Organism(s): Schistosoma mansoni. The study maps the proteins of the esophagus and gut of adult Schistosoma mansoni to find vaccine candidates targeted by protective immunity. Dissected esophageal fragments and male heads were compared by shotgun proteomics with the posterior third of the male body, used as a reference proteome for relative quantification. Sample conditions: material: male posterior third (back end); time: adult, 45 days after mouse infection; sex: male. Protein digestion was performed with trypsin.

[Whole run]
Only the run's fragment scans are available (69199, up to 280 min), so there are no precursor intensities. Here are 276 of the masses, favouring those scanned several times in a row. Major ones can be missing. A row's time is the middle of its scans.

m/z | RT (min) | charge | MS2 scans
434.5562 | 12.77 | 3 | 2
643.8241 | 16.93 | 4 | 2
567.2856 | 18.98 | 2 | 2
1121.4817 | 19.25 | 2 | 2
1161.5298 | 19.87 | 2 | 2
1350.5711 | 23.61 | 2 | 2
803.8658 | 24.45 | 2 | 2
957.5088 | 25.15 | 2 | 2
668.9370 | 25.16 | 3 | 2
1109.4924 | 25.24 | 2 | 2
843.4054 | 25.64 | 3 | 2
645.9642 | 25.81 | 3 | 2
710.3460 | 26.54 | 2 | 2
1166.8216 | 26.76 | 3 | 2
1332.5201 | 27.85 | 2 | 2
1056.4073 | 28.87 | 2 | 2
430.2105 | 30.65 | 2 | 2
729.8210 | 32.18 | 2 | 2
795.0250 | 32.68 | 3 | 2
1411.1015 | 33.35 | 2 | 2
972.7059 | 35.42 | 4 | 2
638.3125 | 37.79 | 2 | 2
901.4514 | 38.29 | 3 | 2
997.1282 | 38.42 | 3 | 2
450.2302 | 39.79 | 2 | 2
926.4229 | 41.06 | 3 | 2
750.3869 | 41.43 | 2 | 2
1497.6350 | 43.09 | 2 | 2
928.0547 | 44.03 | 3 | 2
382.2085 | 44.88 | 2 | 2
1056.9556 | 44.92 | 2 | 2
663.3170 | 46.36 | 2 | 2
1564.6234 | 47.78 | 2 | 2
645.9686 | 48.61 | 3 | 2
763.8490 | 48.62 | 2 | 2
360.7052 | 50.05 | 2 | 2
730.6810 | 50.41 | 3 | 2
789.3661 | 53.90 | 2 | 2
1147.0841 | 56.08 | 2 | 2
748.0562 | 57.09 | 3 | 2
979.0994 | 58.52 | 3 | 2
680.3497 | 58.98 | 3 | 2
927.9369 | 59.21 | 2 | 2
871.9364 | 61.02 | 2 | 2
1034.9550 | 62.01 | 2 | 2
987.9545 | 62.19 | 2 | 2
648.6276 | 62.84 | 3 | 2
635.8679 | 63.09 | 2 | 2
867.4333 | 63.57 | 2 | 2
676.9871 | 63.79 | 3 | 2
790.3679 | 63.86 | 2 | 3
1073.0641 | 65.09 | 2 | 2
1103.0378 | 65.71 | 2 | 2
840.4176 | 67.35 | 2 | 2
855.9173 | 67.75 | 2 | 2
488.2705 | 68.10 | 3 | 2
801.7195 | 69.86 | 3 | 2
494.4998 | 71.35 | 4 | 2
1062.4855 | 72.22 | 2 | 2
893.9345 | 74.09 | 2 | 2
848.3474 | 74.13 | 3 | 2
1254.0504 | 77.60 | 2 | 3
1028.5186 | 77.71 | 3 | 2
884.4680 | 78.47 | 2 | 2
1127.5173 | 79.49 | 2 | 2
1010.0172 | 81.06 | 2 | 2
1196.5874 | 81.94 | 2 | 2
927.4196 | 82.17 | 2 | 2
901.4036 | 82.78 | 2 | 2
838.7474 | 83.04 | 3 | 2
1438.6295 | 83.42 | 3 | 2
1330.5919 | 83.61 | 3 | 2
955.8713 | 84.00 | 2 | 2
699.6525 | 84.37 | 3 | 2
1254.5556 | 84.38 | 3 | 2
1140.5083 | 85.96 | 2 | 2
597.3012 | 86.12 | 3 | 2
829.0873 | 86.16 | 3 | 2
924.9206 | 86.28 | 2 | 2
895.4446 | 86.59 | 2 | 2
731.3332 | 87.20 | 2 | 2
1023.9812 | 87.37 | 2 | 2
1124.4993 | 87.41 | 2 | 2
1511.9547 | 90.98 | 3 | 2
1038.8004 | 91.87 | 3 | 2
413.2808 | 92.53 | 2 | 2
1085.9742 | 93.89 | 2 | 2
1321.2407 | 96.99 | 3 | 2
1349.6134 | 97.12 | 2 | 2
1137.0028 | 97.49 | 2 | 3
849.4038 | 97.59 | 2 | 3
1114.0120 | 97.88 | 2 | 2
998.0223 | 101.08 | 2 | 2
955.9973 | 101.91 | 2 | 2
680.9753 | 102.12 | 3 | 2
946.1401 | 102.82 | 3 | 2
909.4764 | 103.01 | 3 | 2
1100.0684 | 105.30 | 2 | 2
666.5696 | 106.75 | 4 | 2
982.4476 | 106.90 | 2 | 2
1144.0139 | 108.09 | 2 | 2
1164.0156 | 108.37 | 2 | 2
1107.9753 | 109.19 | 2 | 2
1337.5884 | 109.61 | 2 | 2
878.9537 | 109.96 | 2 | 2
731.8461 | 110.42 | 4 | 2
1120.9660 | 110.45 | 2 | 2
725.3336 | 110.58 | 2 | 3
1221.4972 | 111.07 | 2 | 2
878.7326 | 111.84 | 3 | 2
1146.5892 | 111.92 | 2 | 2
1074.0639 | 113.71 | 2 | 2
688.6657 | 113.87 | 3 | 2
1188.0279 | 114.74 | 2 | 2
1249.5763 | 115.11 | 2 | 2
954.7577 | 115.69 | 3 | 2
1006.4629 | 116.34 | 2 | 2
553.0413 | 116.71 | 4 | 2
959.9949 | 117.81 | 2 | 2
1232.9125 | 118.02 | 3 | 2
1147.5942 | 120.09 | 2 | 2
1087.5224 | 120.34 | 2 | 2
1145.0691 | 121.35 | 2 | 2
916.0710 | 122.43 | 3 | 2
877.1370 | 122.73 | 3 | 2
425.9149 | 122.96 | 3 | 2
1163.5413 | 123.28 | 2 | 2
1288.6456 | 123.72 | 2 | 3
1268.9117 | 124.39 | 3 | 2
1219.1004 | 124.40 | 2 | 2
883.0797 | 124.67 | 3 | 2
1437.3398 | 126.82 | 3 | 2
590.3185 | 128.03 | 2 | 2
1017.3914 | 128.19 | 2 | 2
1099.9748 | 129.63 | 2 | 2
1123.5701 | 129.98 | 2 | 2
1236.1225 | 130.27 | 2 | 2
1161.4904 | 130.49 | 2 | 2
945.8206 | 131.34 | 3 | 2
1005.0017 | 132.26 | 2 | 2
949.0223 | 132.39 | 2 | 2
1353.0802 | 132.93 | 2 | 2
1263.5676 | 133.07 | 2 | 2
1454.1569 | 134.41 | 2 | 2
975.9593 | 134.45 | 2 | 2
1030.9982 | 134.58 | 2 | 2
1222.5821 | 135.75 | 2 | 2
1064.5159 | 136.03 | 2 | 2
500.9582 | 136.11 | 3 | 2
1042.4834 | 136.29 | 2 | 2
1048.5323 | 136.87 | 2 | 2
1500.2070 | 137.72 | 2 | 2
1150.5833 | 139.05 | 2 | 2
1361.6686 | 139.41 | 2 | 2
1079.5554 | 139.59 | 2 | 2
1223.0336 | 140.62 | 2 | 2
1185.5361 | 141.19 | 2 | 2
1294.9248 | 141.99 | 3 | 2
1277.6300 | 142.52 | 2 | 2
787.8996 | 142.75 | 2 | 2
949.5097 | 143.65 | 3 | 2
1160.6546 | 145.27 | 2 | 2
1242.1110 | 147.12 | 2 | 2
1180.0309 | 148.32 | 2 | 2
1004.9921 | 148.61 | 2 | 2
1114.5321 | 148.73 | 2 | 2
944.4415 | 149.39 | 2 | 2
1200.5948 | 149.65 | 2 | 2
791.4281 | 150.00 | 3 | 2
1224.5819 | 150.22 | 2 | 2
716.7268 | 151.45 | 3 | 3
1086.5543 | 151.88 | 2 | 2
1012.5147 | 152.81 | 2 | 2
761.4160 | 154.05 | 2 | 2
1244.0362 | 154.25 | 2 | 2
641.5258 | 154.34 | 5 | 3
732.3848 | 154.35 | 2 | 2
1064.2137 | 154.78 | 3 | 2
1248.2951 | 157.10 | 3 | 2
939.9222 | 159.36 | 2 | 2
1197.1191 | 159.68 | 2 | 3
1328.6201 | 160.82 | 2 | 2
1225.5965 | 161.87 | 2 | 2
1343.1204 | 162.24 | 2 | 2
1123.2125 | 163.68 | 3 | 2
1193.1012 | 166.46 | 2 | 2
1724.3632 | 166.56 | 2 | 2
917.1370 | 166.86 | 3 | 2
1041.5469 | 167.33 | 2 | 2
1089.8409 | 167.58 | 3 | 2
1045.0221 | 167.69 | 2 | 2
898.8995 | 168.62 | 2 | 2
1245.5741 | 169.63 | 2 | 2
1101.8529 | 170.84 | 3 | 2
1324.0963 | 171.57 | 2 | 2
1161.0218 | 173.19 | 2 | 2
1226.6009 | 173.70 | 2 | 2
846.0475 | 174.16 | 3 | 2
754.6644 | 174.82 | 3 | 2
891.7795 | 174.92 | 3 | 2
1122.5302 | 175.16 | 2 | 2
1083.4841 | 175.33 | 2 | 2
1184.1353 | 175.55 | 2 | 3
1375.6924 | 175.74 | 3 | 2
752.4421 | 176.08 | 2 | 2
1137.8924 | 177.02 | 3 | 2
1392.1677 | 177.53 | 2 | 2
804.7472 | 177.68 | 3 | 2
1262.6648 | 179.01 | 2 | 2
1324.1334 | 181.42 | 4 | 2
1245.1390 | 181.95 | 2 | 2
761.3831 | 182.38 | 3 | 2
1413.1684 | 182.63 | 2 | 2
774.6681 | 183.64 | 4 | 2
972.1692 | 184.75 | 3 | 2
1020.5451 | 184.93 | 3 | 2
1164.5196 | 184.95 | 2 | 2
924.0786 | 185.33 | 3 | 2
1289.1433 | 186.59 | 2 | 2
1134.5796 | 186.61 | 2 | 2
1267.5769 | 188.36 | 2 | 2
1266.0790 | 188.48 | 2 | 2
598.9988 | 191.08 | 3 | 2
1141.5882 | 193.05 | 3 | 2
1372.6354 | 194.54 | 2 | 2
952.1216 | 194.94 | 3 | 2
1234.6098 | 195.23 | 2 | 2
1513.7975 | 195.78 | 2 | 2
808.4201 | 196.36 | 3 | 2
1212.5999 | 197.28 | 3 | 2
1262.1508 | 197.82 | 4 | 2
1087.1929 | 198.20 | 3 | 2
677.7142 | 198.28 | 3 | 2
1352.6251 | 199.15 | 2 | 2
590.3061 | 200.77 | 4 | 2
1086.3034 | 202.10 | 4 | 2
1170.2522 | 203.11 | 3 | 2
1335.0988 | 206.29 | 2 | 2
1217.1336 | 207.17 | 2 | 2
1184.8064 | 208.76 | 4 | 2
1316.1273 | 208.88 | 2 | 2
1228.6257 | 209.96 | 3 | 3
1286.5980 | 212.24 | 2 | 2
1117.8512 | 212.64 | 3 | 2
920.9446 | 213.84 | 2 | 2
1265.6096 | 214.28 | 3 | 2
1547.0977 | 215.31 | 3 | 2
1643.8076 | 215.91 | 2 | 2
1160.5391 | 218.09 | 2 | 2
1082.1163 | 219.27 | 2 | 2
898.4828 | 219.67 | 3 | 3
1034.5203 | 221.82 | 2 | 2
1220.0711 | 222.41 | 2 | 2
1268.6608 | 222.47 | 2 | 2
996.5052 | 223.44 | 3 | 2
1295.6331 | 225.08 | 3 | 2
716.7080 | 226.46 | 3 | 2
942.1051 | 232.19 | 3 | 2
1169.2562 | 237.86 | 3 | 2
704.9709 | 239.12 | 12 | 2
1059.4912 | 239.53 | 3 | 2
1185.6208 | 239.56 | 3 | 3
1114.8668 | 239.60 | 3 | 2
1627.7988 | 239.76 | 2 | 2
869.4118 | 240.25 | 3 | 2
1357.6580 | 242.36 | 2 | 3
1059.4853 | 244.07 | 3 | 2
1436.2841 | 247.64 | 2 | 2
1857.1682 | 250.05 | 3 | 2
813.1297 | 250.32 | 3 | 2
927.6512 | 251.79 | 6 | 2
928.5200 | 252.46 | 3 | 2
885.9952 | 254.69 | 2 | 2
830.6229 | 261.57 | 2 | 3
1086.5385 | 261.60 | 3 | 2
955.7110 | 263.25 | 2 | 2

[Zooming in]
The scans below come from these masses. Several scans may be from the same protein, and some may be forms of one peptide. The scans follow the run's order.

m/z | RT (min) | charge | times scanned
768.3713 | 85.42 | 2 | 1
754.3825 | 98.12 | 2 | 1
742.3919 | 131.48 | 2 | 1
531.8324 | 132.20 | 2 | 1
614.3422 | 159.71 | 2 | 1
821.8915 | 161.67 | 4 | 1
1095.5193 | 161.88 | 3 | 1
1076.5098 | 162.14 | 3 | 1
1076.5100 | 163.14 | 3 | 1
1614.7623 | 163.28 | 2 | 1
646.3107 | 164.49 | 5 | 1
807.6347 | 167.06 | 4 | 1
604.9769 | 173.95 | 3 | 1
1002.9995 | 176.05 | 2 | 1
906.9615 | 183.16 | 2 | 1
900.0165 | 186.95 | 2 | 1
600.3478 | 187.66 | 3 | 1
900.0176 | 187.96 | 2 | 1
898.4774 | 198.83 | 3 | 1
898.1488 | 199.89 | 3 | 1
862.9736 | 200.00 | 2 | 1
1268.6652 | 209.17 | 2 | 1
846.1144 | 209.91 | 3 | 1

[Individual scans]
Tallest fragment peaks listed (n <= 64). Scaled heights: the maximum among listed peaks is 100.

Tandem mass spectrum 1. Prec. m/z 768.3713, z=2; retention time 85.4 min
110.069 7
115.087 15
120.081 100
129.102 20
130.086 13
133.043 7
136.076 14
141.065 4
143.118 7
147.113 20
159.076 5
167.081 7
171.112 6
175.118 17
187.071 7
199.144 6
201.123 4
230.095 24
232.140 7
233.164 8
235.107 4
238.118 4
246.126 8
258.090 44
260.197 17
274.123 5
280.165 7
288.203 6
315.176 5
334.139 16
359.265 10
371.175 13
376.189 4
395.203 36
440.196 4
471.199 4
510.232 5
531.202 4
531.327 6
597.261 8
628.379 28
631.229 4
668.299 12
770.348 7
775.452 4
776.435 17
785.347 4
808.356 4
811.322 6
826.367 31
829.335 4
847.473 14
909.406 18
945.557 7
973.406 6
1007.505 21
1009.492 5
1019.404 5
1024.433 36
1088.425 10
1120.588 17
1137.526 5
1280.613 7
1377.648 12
Call: GTPC(cam)LC(cam)AGC(cam)TVVLK
How sure: 0.99
Protein: Aldehyde dehydrogenase,putative (G4LWI3)
Fragment ions:
1007.505: y9
147.113: y1
129.102: y1-18
260.197: y2
776.435: y7
1120.588: y10
847.473: y8
130.086: y1-17
371.175: internal-PC(cam)L
359.265: y3
1280.613: y11
133.043: immonium C(cam)
159.076: b2
141.065: b2-18
531.202: internal-PC(cam)LC(cam)
238.118: b3-18

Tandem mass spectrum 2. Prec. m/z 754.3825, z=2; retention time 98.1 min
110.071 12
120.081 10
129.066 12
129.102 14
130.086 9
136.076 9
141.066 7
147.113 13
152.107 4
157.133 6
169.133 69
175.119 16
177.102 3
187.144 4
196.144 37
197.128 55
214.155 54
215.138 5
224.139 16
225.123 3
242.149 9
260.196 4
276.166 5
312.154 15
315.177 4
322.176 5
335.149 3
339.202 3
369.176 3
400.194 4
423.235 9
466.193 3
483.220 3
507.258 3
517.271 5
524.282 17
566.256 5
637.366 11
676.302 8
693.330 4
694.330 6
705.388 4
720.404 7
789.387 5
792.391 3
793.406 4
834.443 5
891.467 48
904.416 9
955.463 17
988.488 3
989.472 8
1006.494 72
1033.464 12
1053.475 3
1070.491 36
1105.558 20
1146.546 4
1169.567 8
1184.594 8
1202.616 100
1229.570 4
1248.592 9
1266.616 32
Call: QLPVDGNM(ox)ITFTR
How sure: 0.99
Protein: Aldehyde dehydrogenase,putative (G4LWI3)
Fragment ions:
1202.616: y11-64
1006.494: y9-64
214.155: a2
891.467: y8-64
1070.491: y9
1266.616: y11
1105.558: y10-64
524.282: y4
955.463: y8
224.139: b2-18
175.119: y1
312.154: internal-PVD
637.366: y5
120.081: immonium F
423.235: y3
242.149: b2
1248.592: y11-18
1169.567: y10
720.404: y6-64
276.166: y2
322.176: b3-17
834.443: y7-64
339.202: b3
225.123: b2-17
369.176: internal-PVDG
1053.475: y9-17
483.220: internal-PVDGN
507.258: y4-17

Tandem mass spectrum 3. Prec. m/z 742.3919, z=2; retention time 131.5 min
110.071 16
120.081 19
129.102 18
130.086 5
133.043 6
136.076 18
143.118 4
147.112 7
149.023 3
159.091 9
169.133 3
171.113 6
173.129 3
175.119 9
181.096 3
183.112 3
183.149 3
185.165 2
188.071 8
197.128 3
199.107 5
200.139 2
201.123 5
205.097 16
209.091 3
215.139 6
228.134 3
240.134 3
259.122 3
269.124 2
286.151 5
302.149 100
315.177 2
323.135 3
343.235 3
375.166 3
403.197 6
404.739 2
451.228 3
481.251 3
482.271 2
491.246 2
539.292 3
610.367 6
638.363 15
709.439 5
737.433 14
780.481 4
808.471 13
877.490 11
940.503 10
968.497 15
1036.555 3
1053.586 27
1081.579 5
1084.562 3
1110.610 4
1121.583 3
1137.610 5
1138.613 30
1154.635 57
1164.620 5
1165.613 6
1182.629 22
Call: REPVGVVAC(cam)ITPW
How sure: 0.99
Protein: Aldehyde dehydrogenase,putative (G4LWI3)
Fragment ions:
302.149: y2
1154.635: a11
1053.586: a10
1182.629: b11
205.097: y1
638.363: b6
968.497: b9
737.433: b7
808.471: b8
940.503: a9
159.091: immonium W
1165.613: b11-17
403.197: y3
133.043: immonium C(cam)
215.139: internal-IT
171.113: internal-VA
610.367: a6
1164.620: b11-18
199.107: internal-TP
1081.579: b10
286.151: b2
709.439: a7
143.118: internal-VA-28
539.292: b5
181.096: internal-TP-18
169.133: internal-PV-28
197.128: internal-PV
482.271: b4
269.124: b2-17
404.739: b8^2

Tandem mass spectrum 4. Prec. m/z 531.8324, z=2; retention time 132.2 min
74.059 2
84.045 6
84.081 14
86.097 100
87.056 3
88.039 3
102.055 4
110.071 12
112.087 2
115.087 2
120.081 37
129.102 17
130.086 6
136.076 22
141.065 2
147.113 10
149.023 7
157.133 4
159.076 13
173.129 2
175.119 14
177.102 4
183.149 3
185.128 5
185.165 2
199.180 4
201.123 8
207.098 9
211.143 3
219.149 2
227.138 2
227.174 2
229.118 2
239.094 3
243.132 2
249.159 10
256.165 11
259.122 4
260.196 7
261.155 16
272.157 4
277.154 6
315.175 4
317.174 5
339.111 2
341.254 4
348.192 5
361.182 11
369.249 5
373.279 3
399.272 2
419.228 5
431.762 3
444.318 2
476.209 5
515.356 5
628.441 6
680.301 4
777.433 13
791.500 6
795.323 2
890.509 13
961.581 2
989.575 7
Call: SALYLAALIK
How sure: 0.99
Protein: Aldehyde dehydrogenase,putative (G4LWI3)
Fragment ions:
86.097: immonium L/I
136.076: immonium Y
129.102: y1-18
84.081: immonium K-17
159.076: b2
256.165: internal-LAA
147.113: y1
260.196: y2
628.441: y6
791.500: y7
130.086: y1-17
369.249: internal-LAAL
515.356: y5
348.192: internal-ALY
419.228: internal-YLAA
272.157: b3
373.279: y3
444.318: y4
141.065: b2-18

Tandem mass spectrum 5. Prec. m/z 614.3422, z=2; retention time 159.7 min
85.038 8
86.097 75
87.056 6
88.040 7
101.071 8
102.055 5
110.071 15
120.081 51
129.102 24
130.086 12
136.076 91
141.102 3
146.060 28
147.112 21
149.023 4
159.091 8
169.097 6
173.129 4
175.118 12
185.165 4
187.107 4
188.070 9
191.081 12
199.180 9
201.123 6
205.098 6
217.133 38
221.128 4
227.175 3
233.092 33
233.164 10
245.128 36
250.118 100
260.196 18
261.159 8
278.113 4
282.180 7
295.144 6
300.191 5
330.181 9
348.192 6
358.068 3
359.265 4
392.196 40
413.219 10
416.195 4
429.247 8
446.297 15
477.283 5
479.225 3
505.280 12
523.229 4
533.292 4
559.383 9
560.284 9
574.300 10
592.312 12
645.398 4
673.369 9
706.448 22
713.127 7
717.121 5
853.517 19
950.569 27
Call: NYPFFLSVLK
How sure: 0.99
Protein: Aldehyde dehydrogenase,putative (G4LWI3)
Fragment ions:
250.118: a2
136.076: immonium Y
86.097: immonium L/I
120.081: immonium F
392.196: internal-PFF
217.133: internal-PF-28
245.128: internal-PF
950.569: y8
129.102: y1-18
706.448: y6
147.112: y1
853.517: y7
260.196: y2
446.297: y4
130.086: y1-17
505.280: internal-PFFL
592.312: internal-PFFLS
233.164: internal-FL-28
330.181: internal-FLS-18
559.383: y5
261.159: internal-FL
282.180: internal-LSV-18
295.144: internal-FF
201.123: internal-LS
169.097: internal-SV-18
87.056: a1
348.192: internal-FLS
300.191: internal-LSV
359.265: y3
278.113: b2
173.129: internal-LS-28
187.107: internal-SV

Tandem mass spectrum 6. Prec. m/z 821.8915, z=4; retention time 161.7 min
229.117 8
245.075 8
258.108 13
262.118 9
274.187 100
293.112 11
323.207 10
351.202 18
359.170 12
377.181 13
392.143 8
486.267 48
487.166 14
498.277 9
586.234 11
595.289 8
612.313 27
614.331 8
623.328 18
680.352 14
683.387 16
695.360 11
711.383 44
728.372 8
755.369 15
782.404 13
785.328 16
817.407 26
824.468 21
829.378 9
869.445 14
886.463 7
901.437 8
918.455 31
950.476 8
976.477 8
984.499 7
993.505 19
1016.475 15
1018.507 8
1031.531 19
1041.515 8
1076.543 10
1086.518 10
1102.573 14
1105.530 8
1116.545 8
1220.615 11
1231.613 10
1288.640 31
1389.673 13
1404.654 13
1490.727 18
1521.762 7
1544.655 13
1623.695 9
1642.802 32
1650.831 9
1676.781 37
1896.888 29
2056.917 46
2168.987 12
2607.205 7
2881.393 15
Call: EAGFPPGVFNVIC(cam)GYGETTGEALTH(cam)HPDVR
How sure: 0.40
Runners-up: EAGFPPGVFNVIC(cam)GYGETTGEALTHH(cam)PDVR, probability 0.35
Same sequence; the site is what is uncertain.
Protein: Aldehyde dehydrogenase,putative (G4LWI3), if the peptide is right
Fragment ions, assuming the first:
274.187: y2
486.267: y4
2056.917: y18
1676.781: y15
918.455: y7
1288.640: y11
1896.888: y17
612.313: internal-PPGVFN
817.407: y6
1031.531: y8
623.328: y5
1490.727: y13
351.202: internal-PPGV
755.369: b8
1016.475: b10
1102.573: y9
1389.673: y12
258.108: b3
1231.613: y10
262.118: internal-FN
614.331: internal-PGVFNV
901.437: y7-17

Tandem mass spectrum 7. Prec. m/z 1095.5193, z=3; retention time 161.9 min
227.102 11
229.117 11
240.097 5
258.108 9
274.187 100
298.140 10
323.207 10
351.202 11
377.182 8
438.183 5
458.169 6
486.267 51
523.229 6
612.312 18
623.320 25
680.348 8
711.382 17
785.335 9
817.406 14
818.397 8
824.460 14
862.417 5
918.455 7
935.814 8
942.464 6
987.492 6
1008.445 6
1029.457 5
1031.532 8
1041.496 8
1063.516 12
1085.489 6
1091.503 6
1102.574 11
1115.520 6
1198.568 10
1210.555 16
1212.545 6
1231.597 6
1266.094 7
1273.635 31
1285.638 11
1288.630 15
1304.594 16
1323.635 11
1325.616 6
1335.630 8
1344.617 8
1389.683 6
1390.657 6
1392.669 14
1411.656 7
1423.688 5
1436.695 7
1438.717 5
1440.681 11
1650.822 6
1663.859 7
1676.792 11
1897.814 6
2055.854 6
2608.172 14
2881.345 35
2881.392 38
Call: EAGFPPGVFNVIC(cam)GYGETTGEALTH(cam)HPDVR
How sure: 0.25
Runners-up: EAGFPPGVFNVIC(cam)GYGETTGEALTHH(cam)PDVR, probability 0.15
Same sequence; the site is what is uncertain.
Protein: Aldehyde dehydrogenase,putative (G4LWI3), if the peptide is right
Fragment ions, assuming the first:
274.187: y2
486.267: y4
623.320: y5
612.312: internal-PPGVFN
1288.630: y11
817.406: y6
351.202: internal-PPGV
1102.574: y9
1440.681: y26^2
1676.792: y15
258.108: b3
1031.532: y8
918.455: y7
1085.489: y19^2
1389.683: y12
1231.597: y10
240.097: b3-18

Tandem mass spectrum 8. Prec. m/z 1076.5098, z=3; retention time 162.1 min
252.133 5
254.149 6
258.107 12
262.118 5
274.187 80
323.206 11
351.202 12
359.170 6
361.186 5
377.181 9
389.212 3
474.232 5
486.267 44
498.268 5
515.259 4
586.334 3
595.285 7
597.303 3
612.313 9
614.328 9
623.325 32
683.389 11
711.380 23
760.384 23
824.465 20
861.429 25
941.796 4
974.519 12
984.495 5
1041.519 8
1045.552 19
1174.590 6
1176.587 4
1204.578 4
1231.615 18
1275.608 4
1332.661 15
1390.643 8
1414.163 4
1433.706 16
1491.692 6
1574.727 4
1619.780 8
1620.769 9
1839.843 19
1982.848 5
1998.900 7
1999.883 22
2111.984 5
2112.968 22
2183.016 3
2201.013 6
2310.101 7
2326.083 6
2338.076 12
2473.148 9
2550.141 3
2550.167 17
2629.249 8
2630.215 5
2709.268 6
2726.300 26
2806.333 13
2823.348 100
Call: EAGFPPGVFNVIC(cam)GYGETTGEALTHHPDVR
How sure: 0.99
Protein: Aldehyde dehydrogenase,putative (G4LWI3)
Fragment ions:
2823.348: y26
274.187: y2
486.267: y4
623.325: y5
2726.300: y25
861.429: y7
760.384: y6
2112.968: y19
1999.883: y18
1045.552: y9
1839.843: y17
1231.615: y11
1433.706: y13
1332.661: y12
2806.333: y26-17
351.202: internal-PPGV
258.107: b3
974.519: y8
2473.148: y22
612.313: internal-PPGVFN
614.328: internal-PGVFNV
2629.249: y24
1619.780: y15
1174.590: y10
2326.083: y21
2709.268: y25-17
254.149: internal-PGV
252.133: internal-PPG
361.186: internal-VFN
498.268: internal-PPGVF
1982.848: y18-17
262.118: internal-FN
515.259: internal-PGVFN
389.212: y3

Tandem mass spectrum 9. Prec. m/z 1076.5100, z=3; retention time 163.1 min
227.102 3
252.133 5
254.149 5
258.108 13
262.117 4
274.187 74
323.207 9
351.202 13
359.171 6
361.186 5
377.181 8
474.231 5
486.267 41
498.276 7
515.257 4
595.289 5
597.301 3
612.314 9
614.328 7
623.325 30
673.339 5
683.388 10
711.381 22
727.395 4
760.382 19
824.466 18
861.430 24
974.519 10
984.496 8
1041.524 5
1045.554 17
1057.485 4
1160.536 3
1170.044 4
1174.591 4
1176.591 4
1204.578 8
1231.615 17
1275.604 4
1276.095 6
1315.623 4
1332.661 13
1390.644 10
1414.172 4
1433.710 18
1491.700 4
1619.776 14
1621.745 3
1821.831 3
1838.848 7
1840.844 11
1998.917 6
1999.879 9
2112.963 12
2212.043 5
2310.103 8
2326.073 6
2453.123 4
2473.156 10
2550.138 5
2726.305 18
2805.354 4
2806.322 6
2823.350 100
The same precursor as scan 8. Recurring here: scan 8's y13, y15, y18, y19, y21, y22, y25 and y26.
Call: EAGFPPGVFNVIC(cam)GYGETTGEALTHHPDVR
How sure: 0.99
Protein: Aldehyde dehydrogenase,putative (G4LWI3)
Fragment ions:
2823.350: y26
274.187: y2
486.267: y4
623.325: y5
861.430: y7
760.382: y6
2726.305: y25
1433.710: y13
1045.554: y9
1231.615: y11
1619.776: y15
1332.661: y12
258.108: b3
351.202: internal-PPGV
2112.963: y19
974.519: y8
2473.156: y22
612.314: internal-PPGVFN
1999.879: y18
614.328: internal-PGVFNV
2806.322: y26-17
2326.073: y21
2212.043: y20
252.133: internal-PPG
254.149: internal-PGV
361.186: internal-VFN
515.257: internal-PGVFN
2805.354: y26-18
262.117: internal-FN
1174.591: y10
1821.831: y17-18

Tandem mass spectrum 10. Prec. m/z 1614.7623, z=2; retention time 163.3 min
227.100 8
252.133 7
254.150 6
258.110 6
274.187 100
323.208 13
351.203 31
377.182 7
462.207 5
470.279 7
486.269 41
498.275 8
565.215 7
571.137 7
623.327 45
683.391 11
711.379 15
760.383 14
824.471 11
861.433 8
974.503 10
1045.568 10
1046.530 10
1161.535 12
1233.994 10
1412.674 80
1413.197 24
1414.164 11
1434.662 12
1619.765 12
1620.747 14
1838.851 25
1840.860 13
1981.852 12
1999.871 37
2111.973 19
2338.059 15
Compared with scan 9, this peptide measures about 1.00 Da heavier. Recurring here: that scan's y4, y5, y6, y7, y8, y9, y15 and y18.
Call: EAGFPPGVFN(deam)VIC(cam)GYGETTGEALTHHPDVR
How sure: 0.70
Runners-up: EAGFPPGVFNVIC(cam)GYGETTGEALTHHPDVR selected as M+1, probability 0.15
The extra dalton could be deamidation or an isotope peak.
Protein: Aldehyde dehydrogenase,putative (G4LWI3)
Fragment ions, assuming the first:
274.187: y2
1412.674: y26^2
623.327: y5
486.269: y4
1999.871: y18
351.203: internal-PPGV
760.383: y6
1981.852: y18-18
1619.765: y15
974.503: y8
1045.568: y9
861.433: y7
252.133: internal-PPG
254.150: internal-PGV
258.110: b3

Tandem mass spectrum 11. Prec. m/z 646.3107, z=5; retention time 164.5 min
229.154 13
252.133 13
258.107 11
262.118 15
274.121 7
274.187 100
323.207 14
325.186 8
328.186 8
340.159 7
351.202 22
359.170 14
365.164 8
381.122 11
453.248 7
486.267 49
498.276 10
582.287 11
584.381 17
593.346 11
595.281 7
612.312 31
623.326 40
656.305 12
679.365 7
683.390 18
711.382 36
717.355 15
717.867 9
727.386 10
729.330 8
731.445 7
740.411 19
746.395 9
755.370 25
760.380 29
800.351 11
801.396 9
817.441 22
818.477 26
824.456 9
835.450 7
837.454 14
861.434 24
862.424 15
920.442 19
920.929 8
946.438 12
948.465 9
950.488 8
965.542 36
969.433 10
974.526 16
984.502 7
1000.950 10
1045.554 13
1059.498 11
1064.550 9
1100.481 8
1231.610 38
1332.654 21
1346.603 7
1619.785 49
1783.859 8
Same neutral mass as scan 9, at another charge. Shared peaks include scan 9's y5, y6, y7, y8, y9, y11, y12 and y15.
Call: EAGFPPGVFNVIC(cam)GYGETTGEALTHHPDVR
How sure: 0.99
Protein: Aldehyde dehydrogenase,putative (G4LWI3)
Fragment ions:
274.187: y2
1619.785: y15
486.267: y4
623.326: y5
1231.610: y11
612.312: internal-PPGVFN
760.380: y6
755.370: b8
861.434: y7
351.202: internal-PPGV
1332.654: y12
920.442: y17^2
974.526: y8
717.355: y13^2
262.118: internal-FN
1045.554: y9
252.133: internal-PPG
656.305: b7
381.122: internal-C(cam)GY
258.107: b3
801.396: y15-18^2
274.121: internal-IC(cam)

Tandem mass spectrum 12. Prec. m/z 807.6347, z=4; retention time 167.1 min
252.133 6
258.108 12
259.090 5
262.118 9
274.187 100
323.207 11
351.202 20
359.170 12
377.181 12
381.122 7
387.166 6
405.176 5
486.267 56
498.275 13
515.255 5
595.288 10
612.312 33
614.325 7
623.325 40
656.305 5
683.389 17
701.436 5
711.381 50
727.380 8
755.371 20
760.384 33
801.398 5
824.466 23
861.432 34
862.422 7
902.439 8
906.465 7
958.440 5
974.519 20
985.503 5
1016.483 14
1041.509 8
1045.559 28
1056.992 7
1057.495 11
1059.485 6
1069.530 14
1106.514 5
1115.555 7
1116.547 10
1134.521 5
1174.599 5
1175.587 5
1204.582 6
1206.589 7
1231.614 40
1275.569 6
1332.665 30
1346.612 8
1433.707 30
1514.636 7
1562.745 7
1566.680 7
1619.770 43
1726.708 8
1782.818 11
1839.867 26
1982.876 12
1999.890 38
Same neutral mass as scan 9, at another charge, but 4 min later. The peaks in common include that scan's y8, y9, y10, y11, y12, y13, y15 and y18.
Call: EAGFPPGVFNVIC(cam)GYGETTGEALTHHPDVR
How sure: 0.99
Protein: Aldehyde dehydrogenase,putative (G4LWI3)
Fragment ions:
274.187: y2
486.267: y4
1619.770: y15
623.325: y5
1231.614: y11
1999.890: y18
861.432: y7
612.312: internal-PPGVFN
760.384: y6
1332.665: y12
1433.707: y13
1045.559: y9
1839.867: y17
974.519: y8
755.371: b8
351.202: internal-PPGV
1016.483: b10
377.181: a4
258.108: b3
1982.876: y18-17
1782.818: y16
1057.495: y19^2 isotope
262.118: internal-FN
902.439: b9
727.380: a8
614.325: internal-PGVFNV
1562.745: y14
1115.555: b11
381.122: internal-C(cam)GY
1056.992: y19^2
252.133: internal-PPG
387.166: b4-18
656.305: b7
1174.599: y10
1106.514: y20^2
405.176: b4

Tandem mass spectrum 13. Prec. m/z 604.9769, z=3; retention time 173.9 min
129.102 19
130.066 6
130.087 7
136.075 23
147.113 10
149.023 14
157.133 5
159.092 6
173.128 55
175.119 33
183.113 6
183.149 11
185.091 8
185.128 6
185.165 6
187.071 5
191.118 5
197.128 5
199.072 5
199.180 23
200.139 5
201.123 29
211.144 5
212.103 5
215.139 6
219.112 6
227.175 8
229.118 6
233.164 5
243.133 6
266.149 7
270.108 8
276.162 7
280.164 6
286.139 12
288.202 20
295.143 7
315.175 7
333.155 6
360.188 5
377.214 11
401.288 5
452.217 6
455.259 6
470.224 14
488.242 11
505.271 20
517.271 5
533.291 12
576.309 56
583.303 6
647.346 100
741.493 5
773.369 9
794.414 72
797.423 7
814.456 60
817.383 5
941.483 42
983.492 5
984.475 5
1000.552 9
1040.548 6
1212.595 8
Call: TVESALGDVFFAAQTTR
How sure: 0.99
Protein: Aldehyde dehydrogenase,putative (G4LWI3)
Fragment ions:
647.346: y6
794.414: y7
576.309: y5
173.128: a2
941.483: y8
175.119: y1
201.123: b2
505.271: y4
470.224: b5-18
286.139: internal-LGD
377.214: y3
773.369: b8
1212.595: y11
315.175: y6-18^2
295.143: internal-FF
583.303: b6-18
219.112: internal-FA
183.113: b2-18
1040.548: y9
185.128: internal-AL
229.118: internal-VE
360.188: y3-17
191.118: internal-FA-28
157.133: internal-AL-28

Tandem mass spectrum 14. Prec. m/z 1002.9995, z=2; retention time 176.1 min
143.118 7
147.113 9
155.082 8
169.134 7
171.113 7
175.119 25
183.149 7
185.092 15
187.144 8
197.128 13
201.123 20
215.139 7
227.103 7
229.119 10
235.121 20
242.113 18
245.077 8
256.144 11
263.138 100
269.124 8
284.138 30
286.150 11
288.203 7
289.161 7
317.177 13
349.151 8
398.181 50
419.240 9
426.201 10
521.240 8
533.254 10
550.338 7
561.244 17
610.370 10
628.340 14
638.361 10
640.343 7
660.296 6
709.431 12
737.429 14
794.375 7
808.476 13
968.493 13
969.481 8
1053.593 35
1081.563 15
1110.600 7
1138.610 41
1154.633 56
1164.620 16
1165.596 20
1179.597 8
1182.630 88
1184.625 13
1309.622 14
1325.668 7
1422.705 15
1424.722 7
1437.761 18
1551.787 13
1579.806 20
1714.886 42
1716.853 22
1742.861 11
Relative to scan 3, this peptide measures about 521.22 Da heavier. Recurring here: scan 3's b2, b6, b7, b8, b9 and b11.
Call: REPVGVVAC(cam)ITPWNYPF
How sure: 0.99
Protein: Aldehyde dehydrogenase,putative (G4LWI3)
Fragment ions:
263.138: y2
1182.630: b11
1154.633: a11
398.181: internal-PWN
1165.596: b11-17
1579.806: b14
561.244: internal-PWNY
1164.620: b11-18
737.429: b7
808.476: b8
968.493: b9
709.431: a7
1742.861: b15
286.150: b2
638.361: b6
426.201: y3
610.370: a6
269.124: b2-17
640.343: b12^2

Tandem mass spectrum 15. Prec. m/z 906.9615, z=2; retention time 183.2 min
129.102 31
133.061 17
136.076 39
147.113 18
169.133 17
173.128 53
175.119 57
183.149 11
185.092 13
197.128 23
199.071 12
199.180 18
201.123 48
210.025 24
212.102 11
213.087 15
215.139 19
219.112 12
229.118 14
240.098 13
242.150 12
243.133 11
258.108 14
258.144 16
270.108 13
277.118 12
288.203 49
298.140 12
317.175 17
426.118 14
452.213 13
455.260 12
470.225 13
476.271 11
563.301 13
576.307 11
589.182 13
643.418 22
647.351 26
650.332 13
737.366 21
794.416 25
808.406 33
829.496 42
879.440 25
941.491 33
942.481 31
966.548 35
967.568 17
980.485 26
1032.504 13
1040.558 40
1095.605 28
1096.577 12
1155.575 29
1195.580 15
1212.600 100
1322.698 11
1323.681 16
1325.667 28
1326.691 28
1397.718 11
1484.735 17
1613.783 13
Same neutral mass as scan 13, at another charge, but 9 min later. Recurring here: scan 13's b2, y1, y5, y6, y7, y8, y9 and y11.
Call: TVESALGDVFFAAQTTR
How sure: 0.99
Protein: Aldehyde dehydrogenase,putative (G4LWI3)
Fragment ions:
1212.600: y11
175.119: y1
173.128: a2
201.123: b2
1040.558: y9
941.491: y8
1155.575: y10
1325.667: y12
647.351: y6
794.416: y7
1195.580: y11-17
470.225: b5-18
242.150: internal-ALG
576.307: y5

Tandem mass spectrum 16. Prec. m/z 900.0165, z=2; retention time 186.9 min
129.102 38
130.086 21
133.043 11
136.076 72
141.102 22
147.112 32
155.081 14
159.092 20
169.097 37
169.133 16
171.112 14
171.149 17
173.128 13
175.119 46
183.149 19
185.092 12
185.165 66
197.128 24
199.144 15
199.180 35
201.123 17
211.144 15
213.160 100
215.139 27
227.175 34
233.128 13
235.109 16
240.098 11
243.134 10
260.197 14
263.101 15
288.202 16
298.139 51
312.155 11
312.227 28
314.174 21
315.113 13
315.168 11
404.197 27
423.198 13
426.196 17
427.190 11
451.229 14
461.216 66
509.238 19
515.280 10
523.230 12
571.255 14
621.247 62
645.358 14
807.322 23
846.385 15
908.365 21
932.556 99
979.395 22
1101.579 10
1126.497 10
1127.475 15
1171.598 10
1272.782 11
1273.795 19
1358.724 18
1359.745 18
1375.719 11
Call: PAEQTPLSALYLAALIK
How sure: 0.80
Protein: Aldehyde dehydrogenase,putative (G4LWI3), if the peptide is right
Fragment ions:
136.076: immonium Y
298.139: b3
129.102: y1-18
169.097: b2
147.112: y1
141.102: a2
130.086: y1-17
509.238: b5-18
426.196: b4
260.197: y2
1272.782: y12
1171.598: b11

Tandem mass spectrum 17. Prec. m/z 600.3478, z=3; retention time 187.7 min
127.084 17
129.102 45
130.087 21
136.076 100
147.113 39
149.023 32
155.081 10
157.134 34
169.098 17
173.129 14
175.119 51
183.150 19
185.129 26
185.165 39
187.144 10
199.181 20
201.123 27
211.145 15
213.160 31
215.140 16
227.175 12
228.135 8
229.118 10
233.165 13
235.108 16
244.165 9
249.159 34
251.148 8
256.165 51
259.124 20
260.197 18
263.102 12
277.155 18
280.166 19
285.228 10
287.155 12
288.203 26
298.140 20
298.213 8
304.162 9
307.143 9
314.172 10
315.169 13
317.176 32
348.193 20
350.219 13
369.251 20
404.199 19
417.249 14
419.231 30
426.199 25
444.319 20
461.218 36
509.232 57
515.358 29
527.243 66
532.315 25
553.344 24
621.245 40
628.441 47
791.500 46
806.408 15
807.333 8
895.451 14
Compared with scan 4, this peptide measures about 736.37 Da heavier. The peaks in common include that scan's y1, y2, y4, y5, y6 and y7. Shifted by that mass: that scan's b2 to 895.451 (b9 here).
Call: PAEQTPLSALYLAALIK
How sure: 0.99
Protein: Aldehyde dehydrogenase,putative (G4LWI3)
Fragment ions:
136.076: immonium Y
527.243: b5
509.232: b5-18
256.165: internal-LAA
628.441: y6
791.500: y7
129.102: y1-18
147.113: y1
419.231: internal-YLAA
515.358: y5
426.199: b4
130.087: y1-17
369.251: internal-LAAL
298.140: b3
348.193: internal-ALY
444.319: y4
260.197: y2
169.098: b2
806.408: b8-18
895.451: b9
187.144: y3^2
298.213: internal-ALI

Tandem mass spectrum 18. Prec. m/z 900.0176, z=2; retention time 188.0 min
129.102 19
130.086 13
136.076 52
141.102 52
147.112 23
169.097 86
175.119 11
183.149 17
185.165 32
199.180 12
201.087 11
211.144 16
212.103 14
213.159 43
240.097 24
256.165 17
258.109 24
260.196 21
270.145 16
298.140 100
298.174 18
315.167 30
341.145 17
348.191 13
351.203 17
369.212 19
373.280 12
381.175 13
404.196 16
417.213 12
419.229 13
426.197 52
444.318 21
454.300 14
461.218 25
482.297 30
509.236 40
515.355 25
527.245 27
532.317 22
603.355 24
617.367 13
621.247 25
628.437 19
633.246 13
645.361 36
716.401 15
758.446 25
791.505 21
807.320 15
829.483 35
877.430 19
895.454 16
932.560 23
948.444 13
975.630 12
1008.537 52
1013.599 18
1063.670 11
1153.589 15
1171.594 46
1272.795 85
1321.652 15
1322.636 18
The same neutral mass as scan 17, in a different charge state and at about the same time. Shared peaks include that scan's b5, b9, y1, y2, y4, y5, y6 and y7.
Call: PAEQTPLSALYLAALIK
How sure: 0.99
Protein: Aldehyde dehydrogenase,putative (G4LWI3)
Fragment ions:
298.140: b3
169.097: b2
1272.795: y12
1008.537: b10
426.197: b4
136.076: immonium Y
141.102: a2
1171.594: b11
509.236: b5-18
645.361: internal-PLSALY
482.297: internal-PLSAL
527.245: b5
515.355: y5
240.097: internal-EQ-18
258.109: internal-EQ
147.112: y1
444.318: y4
260.196: y2
791.505: y7
877.430: b9-18
129.102: y1-18
369.212: internal-PLSA
628.437: y6
298.174: internal-PLS
183.149: internal-PL-28
256.165: internal-LAA
211.144: internal-PL
270.145: a3
895.454: b9
1153.589: b11-18
130.086: y1-17
348.191: internal-ALY
419.229: internal-YLAA
373.280: y3
975.630: y9
201.087: internal-AE

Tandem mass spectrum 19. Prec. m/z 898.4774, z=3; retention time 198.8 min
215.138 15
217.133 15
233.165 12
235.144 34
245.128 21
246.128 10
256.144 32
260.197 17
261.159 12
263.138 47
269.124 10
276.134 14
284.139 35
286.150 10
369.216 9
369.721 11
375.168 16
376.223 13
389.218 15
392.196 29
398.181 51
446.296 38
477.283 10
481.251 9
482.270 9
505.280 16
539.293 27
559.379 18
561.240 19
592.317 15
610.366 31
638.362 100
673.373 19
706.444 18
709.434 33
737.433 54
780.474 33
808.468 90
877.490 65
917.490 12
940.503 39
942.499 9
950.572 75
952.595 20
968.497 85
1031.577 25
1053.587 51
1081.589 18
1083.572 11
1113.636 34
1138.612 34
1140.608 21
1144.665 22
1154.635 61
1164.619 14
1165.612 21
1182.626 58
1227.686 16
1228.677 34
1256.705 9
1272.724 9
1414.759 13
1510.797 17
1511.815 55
Relative to scan 14, this peptide measures about 688.43 Da heavier. The peaks in common include scan 14's b2, b6, b7, b8, b9 and b11.
Call: REPVGVVAC(cam)ITPWN(deam)YPFFLSVLK
How sure: 0.70
Runners-up: REPVGVVAC(cam)ITPWNYPFFLSVLK selected as M+1, probability 0.25
The extra dalton could be deamidation or an isotope peak.
Protein: Aldehyde dehydrogenase,putative (G4LWI3)
Fragment ions, assuming the first:
638.362: b6
808.468: b8
968.497: b9
950.572: y8
1154.635: a11
1182.626: b11
1511.815: y12
737.433: b7
1053.587: a10
940.503: a9
446.296: y4
284.139: internal-PW
1113.636: y9
1228.677: y10
780.474: a8
709.434: a7
256.144: internal-PW-28
610.366: a6
392.196: internal-PFF
539.293: b5
1165.612: b11-17
245.128: internal-PF
1081.589: b10
559.379: y5
706.444: y6
260.197: y2
375.168: internal-C(cam)IT
505.280: internal-PFFL
217.133: internal-PF-28
215.138: y4-17^2
1164.619: b11-18
1414.759: y11
261.159: internal-FL
233.165: internal-FL-28
269.124: b2-17
286.150: b2
369.216: b7^2
482.270: b4

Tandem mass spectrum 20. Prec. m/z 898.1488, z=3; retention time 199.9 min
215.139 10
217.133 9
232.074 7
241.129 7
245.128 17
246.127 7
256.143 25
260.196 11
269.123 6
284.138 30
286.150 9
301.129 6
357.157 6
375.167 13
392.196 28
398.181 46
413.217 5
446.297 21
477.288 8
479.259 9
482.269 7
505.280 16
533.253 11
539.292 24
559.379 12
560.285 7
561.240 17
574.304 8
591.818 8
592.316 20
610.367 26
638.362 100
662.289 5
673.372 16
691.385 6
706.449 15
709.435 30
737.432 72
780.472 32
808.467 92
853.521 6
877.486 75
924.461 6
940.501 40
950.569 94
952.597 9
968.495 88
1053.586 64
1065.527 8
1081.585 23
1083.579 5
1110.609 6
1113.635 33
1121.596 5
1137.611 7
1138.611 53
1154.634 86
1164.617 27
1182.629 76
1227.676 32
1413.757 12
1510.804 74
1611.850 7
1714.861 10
Relative to scan 14, this peptide measures about 687.44 Da heavier. The peaks in common include scan 14's b2, b6, b7, b8, b9 and b11. Shifted by that mass: scan 14's y2 to 950.569 (y8 here), y3 to 1113.635 (y9 here).
Call: REPVGVVAC(cam)ITPWNYPFFLSVLK
How sure: 0.99
Protein: Aldehyde dehydrogenase,putative (G4LWI3)
Fragment ions:
638.362: b6
950.569: y8
808.467: b8
968.495: b9
1154.634: a11
1182.629: b11
1510.804: y12
737.432: b7
1053.586: a10
398.181: internal-PWN
940.501: a9
1113.635: y9
1227.676: y10
780.472: a8
284.138: internal-PW
709.435: a7
392.196: internal-PFF
1164.617: b11-18
610.367: a6
256.143: internal-PW-28
539.292: b5
1081.585: b10
446.297: y4
592.316: internal-PFFLS
245.128: internal-PF
505.280: internal-PFFL
706.449: y6
375.167: internal-C(cam)IT
559.379: y5
1413.757: y11
260.196: y2
215.139: y4-17^2
217.133: internal-PF-28
286.150: b2
591.818: b11^2
232.074: internal-AC(cam)
482.269: b4
1611.850: y13
357.157: internal-C(cam)IT-18
301.129: internal-WN
269.123: b2-17
853.521: y7
691.385: internal-PFFLSV

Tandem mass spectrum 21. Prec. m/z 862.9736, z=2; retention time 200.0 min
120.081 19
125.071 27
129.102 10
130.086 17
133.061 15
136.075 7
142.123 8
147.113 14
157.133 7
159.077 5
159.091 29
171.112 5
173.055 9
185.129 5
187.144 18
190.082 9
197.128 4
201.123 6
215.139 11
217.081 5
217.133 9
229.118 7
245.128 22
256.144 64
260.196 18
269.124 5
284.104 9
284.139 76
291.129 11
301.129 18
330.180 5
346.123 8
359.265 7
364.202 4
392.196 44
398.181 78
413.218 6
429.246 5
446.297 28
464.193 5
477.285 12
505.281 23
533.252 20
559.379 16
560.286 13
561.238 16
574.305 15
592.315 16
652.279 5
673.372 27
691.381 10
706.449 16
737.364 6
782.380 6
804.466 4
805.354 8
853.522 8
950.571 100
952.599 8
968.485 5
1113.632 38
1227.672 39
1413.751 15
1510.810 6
Against scan 5, the neutral mass is about 497.26 Da heavier. The peaks in common include that scan's y1, y2, y3, y4, y5, y6, y7 and y8.
Call: ITPWNYPFFLSVLK
How sure: 0.99
Protein: Aldehyde dehydrogenase,putative (G4LWI3)
Fragment ions:
950.571: y8
398.181: internal-PWN
392.196: internal-PFF
1227.672: y10
1113.632: y9
159.091: immonium W
446.297: y4
505.281: internal-PFFL
120.081: immonium F
187.144: a2
260.196: y2
130.086: y1-17
592.315: internal-PFFLS
559.379: y5
706.449: y6
1413.751: y11
147.113: y1
215.139: b2
691.381: internal-PFFLSV
129.102: y1-18
853.522: y7
136.075: immonium Y
359.265: y3
1510.810: y12
464.193: internal-WNY
197.128: b2-18

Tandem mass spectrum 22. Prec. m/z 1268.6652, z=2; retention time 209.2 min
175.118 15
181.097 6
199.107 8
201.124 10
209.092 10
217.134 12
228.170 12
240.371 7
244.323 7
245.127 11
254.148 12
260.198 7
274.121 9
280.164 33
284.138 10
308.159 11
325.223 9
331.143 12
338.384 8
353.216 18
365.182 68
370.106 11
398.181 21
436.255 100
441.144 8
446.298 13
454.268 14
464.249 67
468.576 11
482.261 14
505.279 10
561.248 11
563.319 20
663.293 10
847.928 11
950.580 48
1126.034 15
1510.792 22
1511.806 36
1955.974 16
Relative to scan 20, this peptide measures about 156.11 Da lighter. Shared peaks include that scan's y2, y4, y8 and y12. Shifted by that mass: scan 20's b6 to 482.261 (b5 here).
Call: EPVGVVAC(cam)ITPWNYPFFLSVLK
How sure: 0.90
Protein: Aldehyde dehydrogenase,putative (G4LWI3)
Fragment ions:
365.182: b4-18
464.249: b5-18
950.580: y8
1511.806: y12 isotope
1510.792: y12
398.181: internal-PWN
563.319: b6-18
353.216: internal-PVGV
1955.974: y16
482.261: b5
454.268: a5
446.298: y4
254.148: internal-PVG
217.134: internal-PF-28
331.143: internal-VAC(cam)
245.127: internal-PF
561.248: internal-PWNY
308.159: b3-18
505.279: internal-PFFL
201.124: internal-LS
284.138: internal-PW
209.092: b2-18
274.121: internal-C(cam)I
199.107: a2
260.198: y2

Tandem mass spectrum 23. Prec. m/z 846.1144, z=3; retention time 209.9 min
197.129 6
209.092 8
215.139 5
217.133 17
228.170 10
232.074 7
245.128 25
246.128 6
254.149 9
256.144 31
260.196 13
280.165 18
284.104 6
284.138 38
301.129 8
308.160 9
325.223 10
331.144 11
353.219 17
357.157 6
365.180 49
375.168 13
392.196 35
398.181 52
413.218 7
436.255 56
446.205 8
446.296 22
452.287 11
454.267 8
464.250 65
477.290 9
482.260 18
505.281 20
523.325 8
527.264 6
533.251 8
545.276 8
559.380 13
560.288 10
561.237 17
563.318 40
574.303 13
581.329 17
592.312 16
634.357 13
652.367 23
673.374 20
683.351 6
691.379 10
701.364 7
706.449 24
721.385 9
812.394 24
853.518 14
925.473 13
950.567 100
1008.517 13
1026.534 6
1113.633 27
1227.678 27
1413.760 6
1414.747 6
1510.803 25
The same neutral mass as scan 22, at another charge. Recurring here: scan 22's b5, y2, y4, y8 and y12.
Call: EPVGVVAC(cam)ITPWNYPFFLSVLK
How sure: 0.99
Protein: Aldehyde dehydrogenase,putative (G4LWI3)
Fragment ions:
950.567: y8
464.250: b5-18
398.181: internal-PWN
365.180: b4-18
563.318: b6-18
284.138: internal-PW
392.196: internal-PFF
256.144: internal-PW-28
1113.633: y9
1227.678: y10
245.128: internal-PF
1510.803: y12
812.394: b8
706.449: y6
652.367: b7
446.296: y4
505.281: internal-PFFL
482.260: b5
217.133: internal-PF-28
353.219: internal-PVGV
581.329: b6
592.312: internal-PFFLS
853.518: y7
634.357: b7-18
375.168: internal-C(cam)IT
559.380: y5
1008.517: b10-18
260.196: y2
925.473: b9
452.287: internal-PVGVV
331.144: internal-VAC(cam)
691.379: internal-PFFLSV
308.160: b3-18
254.149: internal-PVG
523.325: internal-PVGVVA
209.092: b2-18
301.129: internal-WN
446.205: internal-AC(cam)IT
454.267: a5
232.074: internal-AC(cam)
357.157: internal-C(cam)IT-18
1026.534: b10
1413.760: y11
197.129: internal-PV
215.139: y4-17^2

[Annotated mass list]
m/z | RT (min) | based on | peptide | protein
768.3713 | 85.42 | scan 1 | GTPC(cam)LC(cam)AGC(cam)TVVLK | Aldehyde dehydrogenase,putative (G4LWI3)
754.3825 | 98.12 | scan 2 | QLPVDGNM(ox)ITFTR | Aldehyde dehydrogenase,putative (G4LWI3)
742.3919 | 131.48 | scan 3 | REPVGVVAC(cam)ITPW | Aldehyde dehydrogenase,putative (G4LWI3)
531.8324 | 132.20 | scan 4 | SALYLAALIK | Aldehyde dehydrogenase,putative (G4LWI3)
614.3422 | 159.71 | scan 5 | NYPFFLSVLK | Aldehyde dehydrogenase,putative (G4LWI3)
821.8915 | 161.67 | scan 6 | EAGFPPGVFNVIC(cam)GYGETTGEALTH(cam)HPDVR (only a guess) | Aldehyde dehydrogenase,putative (G4LWI3), if the peptide is right
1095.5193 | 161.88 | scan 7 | EAGFPPGVFNVIC(cam)GYGETTGEALTH(cam)HPDVR (only a guess) | Aldehyde dehydrogenase,putative (G4LWI3), if the peptide is right
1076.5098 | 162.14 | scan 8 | EAGFPPGVFNVIC(cam)GYGETTGEALTHHPDVR | Aldehyde dehydrogenase,putative (G4LWI3)
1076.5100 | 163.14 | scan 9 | EAGFPPGVFNVIC(cam)GYGETTGEALTHHPDVR | Aldehyde dehydrogenase,putative (G4LWI3)
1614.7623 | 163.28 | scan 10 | EAGFPPGVFN(deam)VIC(cam)GYGETTGEALTHHPDVR (uncertain) | Aldehyde dehydrogenase,putative (G4LWI3)
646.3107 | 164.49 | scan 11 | EAGFPPGVFNVIC(cam)GYGETTGEALTHHPDVR | Aldehyde dehydrogenase,putative (G4LWI3)
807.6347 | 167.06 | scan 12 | EAGFPPGVFNVIC(cam)GYGETTGEALTHHPDVR | Aldehyde dehydrogenase,putative (G4LWI3)
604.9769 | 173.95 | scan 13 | TVESALGDVFFAAQTTR | Aldehyde dehydrogenase,putative (G4LWI3)
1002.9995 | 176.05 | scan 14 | REPVGVVAC(cam)ITPWNYPF | Aldehyde dehydrogenase,putative (G4LWI3)
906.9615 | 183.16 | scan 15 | TVESALGDVFFAAQTTR | Aldehyde dehydrogenase,putative (G4LWI3)
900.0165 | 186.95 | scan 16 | PAEQTPLSALYLAALIK (uncertain) | Aldehyde dehydrogenase,putative (G4LWI3), if the peptide is right
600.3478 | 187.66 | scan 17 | PAEQTPLSALYLAALIK | Aldehyde dehydrogenase,putative (G4LWI3)
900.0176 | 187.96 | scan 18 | PAEQTPLSALYLAALIK | Aldehyde dehydrogenase,putative (G4LWI3)
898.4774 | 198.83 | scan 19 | REPVGVVAC(cam)ITPWN(deam)YPFFLSVLK (uncertain) | Aldehyde dehydrogenase,putative (G4LWI3)
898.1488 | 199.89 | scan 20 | REPVGVVAC(cam)ITPWNYPFFLSVLK | Aldehyde dehydrogenase,putative (G4LWI3)
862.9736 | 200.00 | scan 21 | ITPWNYPFFLSVLK | Aldehyde dehydrogenase,putative (G4LWI3)
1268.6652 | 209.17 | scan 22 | EPVGVVAC(cam)ITPWNYPFFLSVLK | Aldehyde dehydrogenase,putative (G4LWI3)
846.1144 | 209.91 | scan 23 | EPVGVVAC(cam)ITPWNYPFFLSVLK | Aldehyde dehydrogenase,putative (G4LWI3)

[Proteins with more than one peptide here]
- Scans 1, 2, 3, 4, 5, 8, 9, 10, 11, 12, 13, 14, 15, 17, 18, 19, 20, 21, 22 and 23: 12 peptides of Aldehyde dehydrogenase,putative (G4LWI3). These scans cover residues 106-122 and 135-231 of its 491 residues. Scans 6, 7 and 16 may belong here too.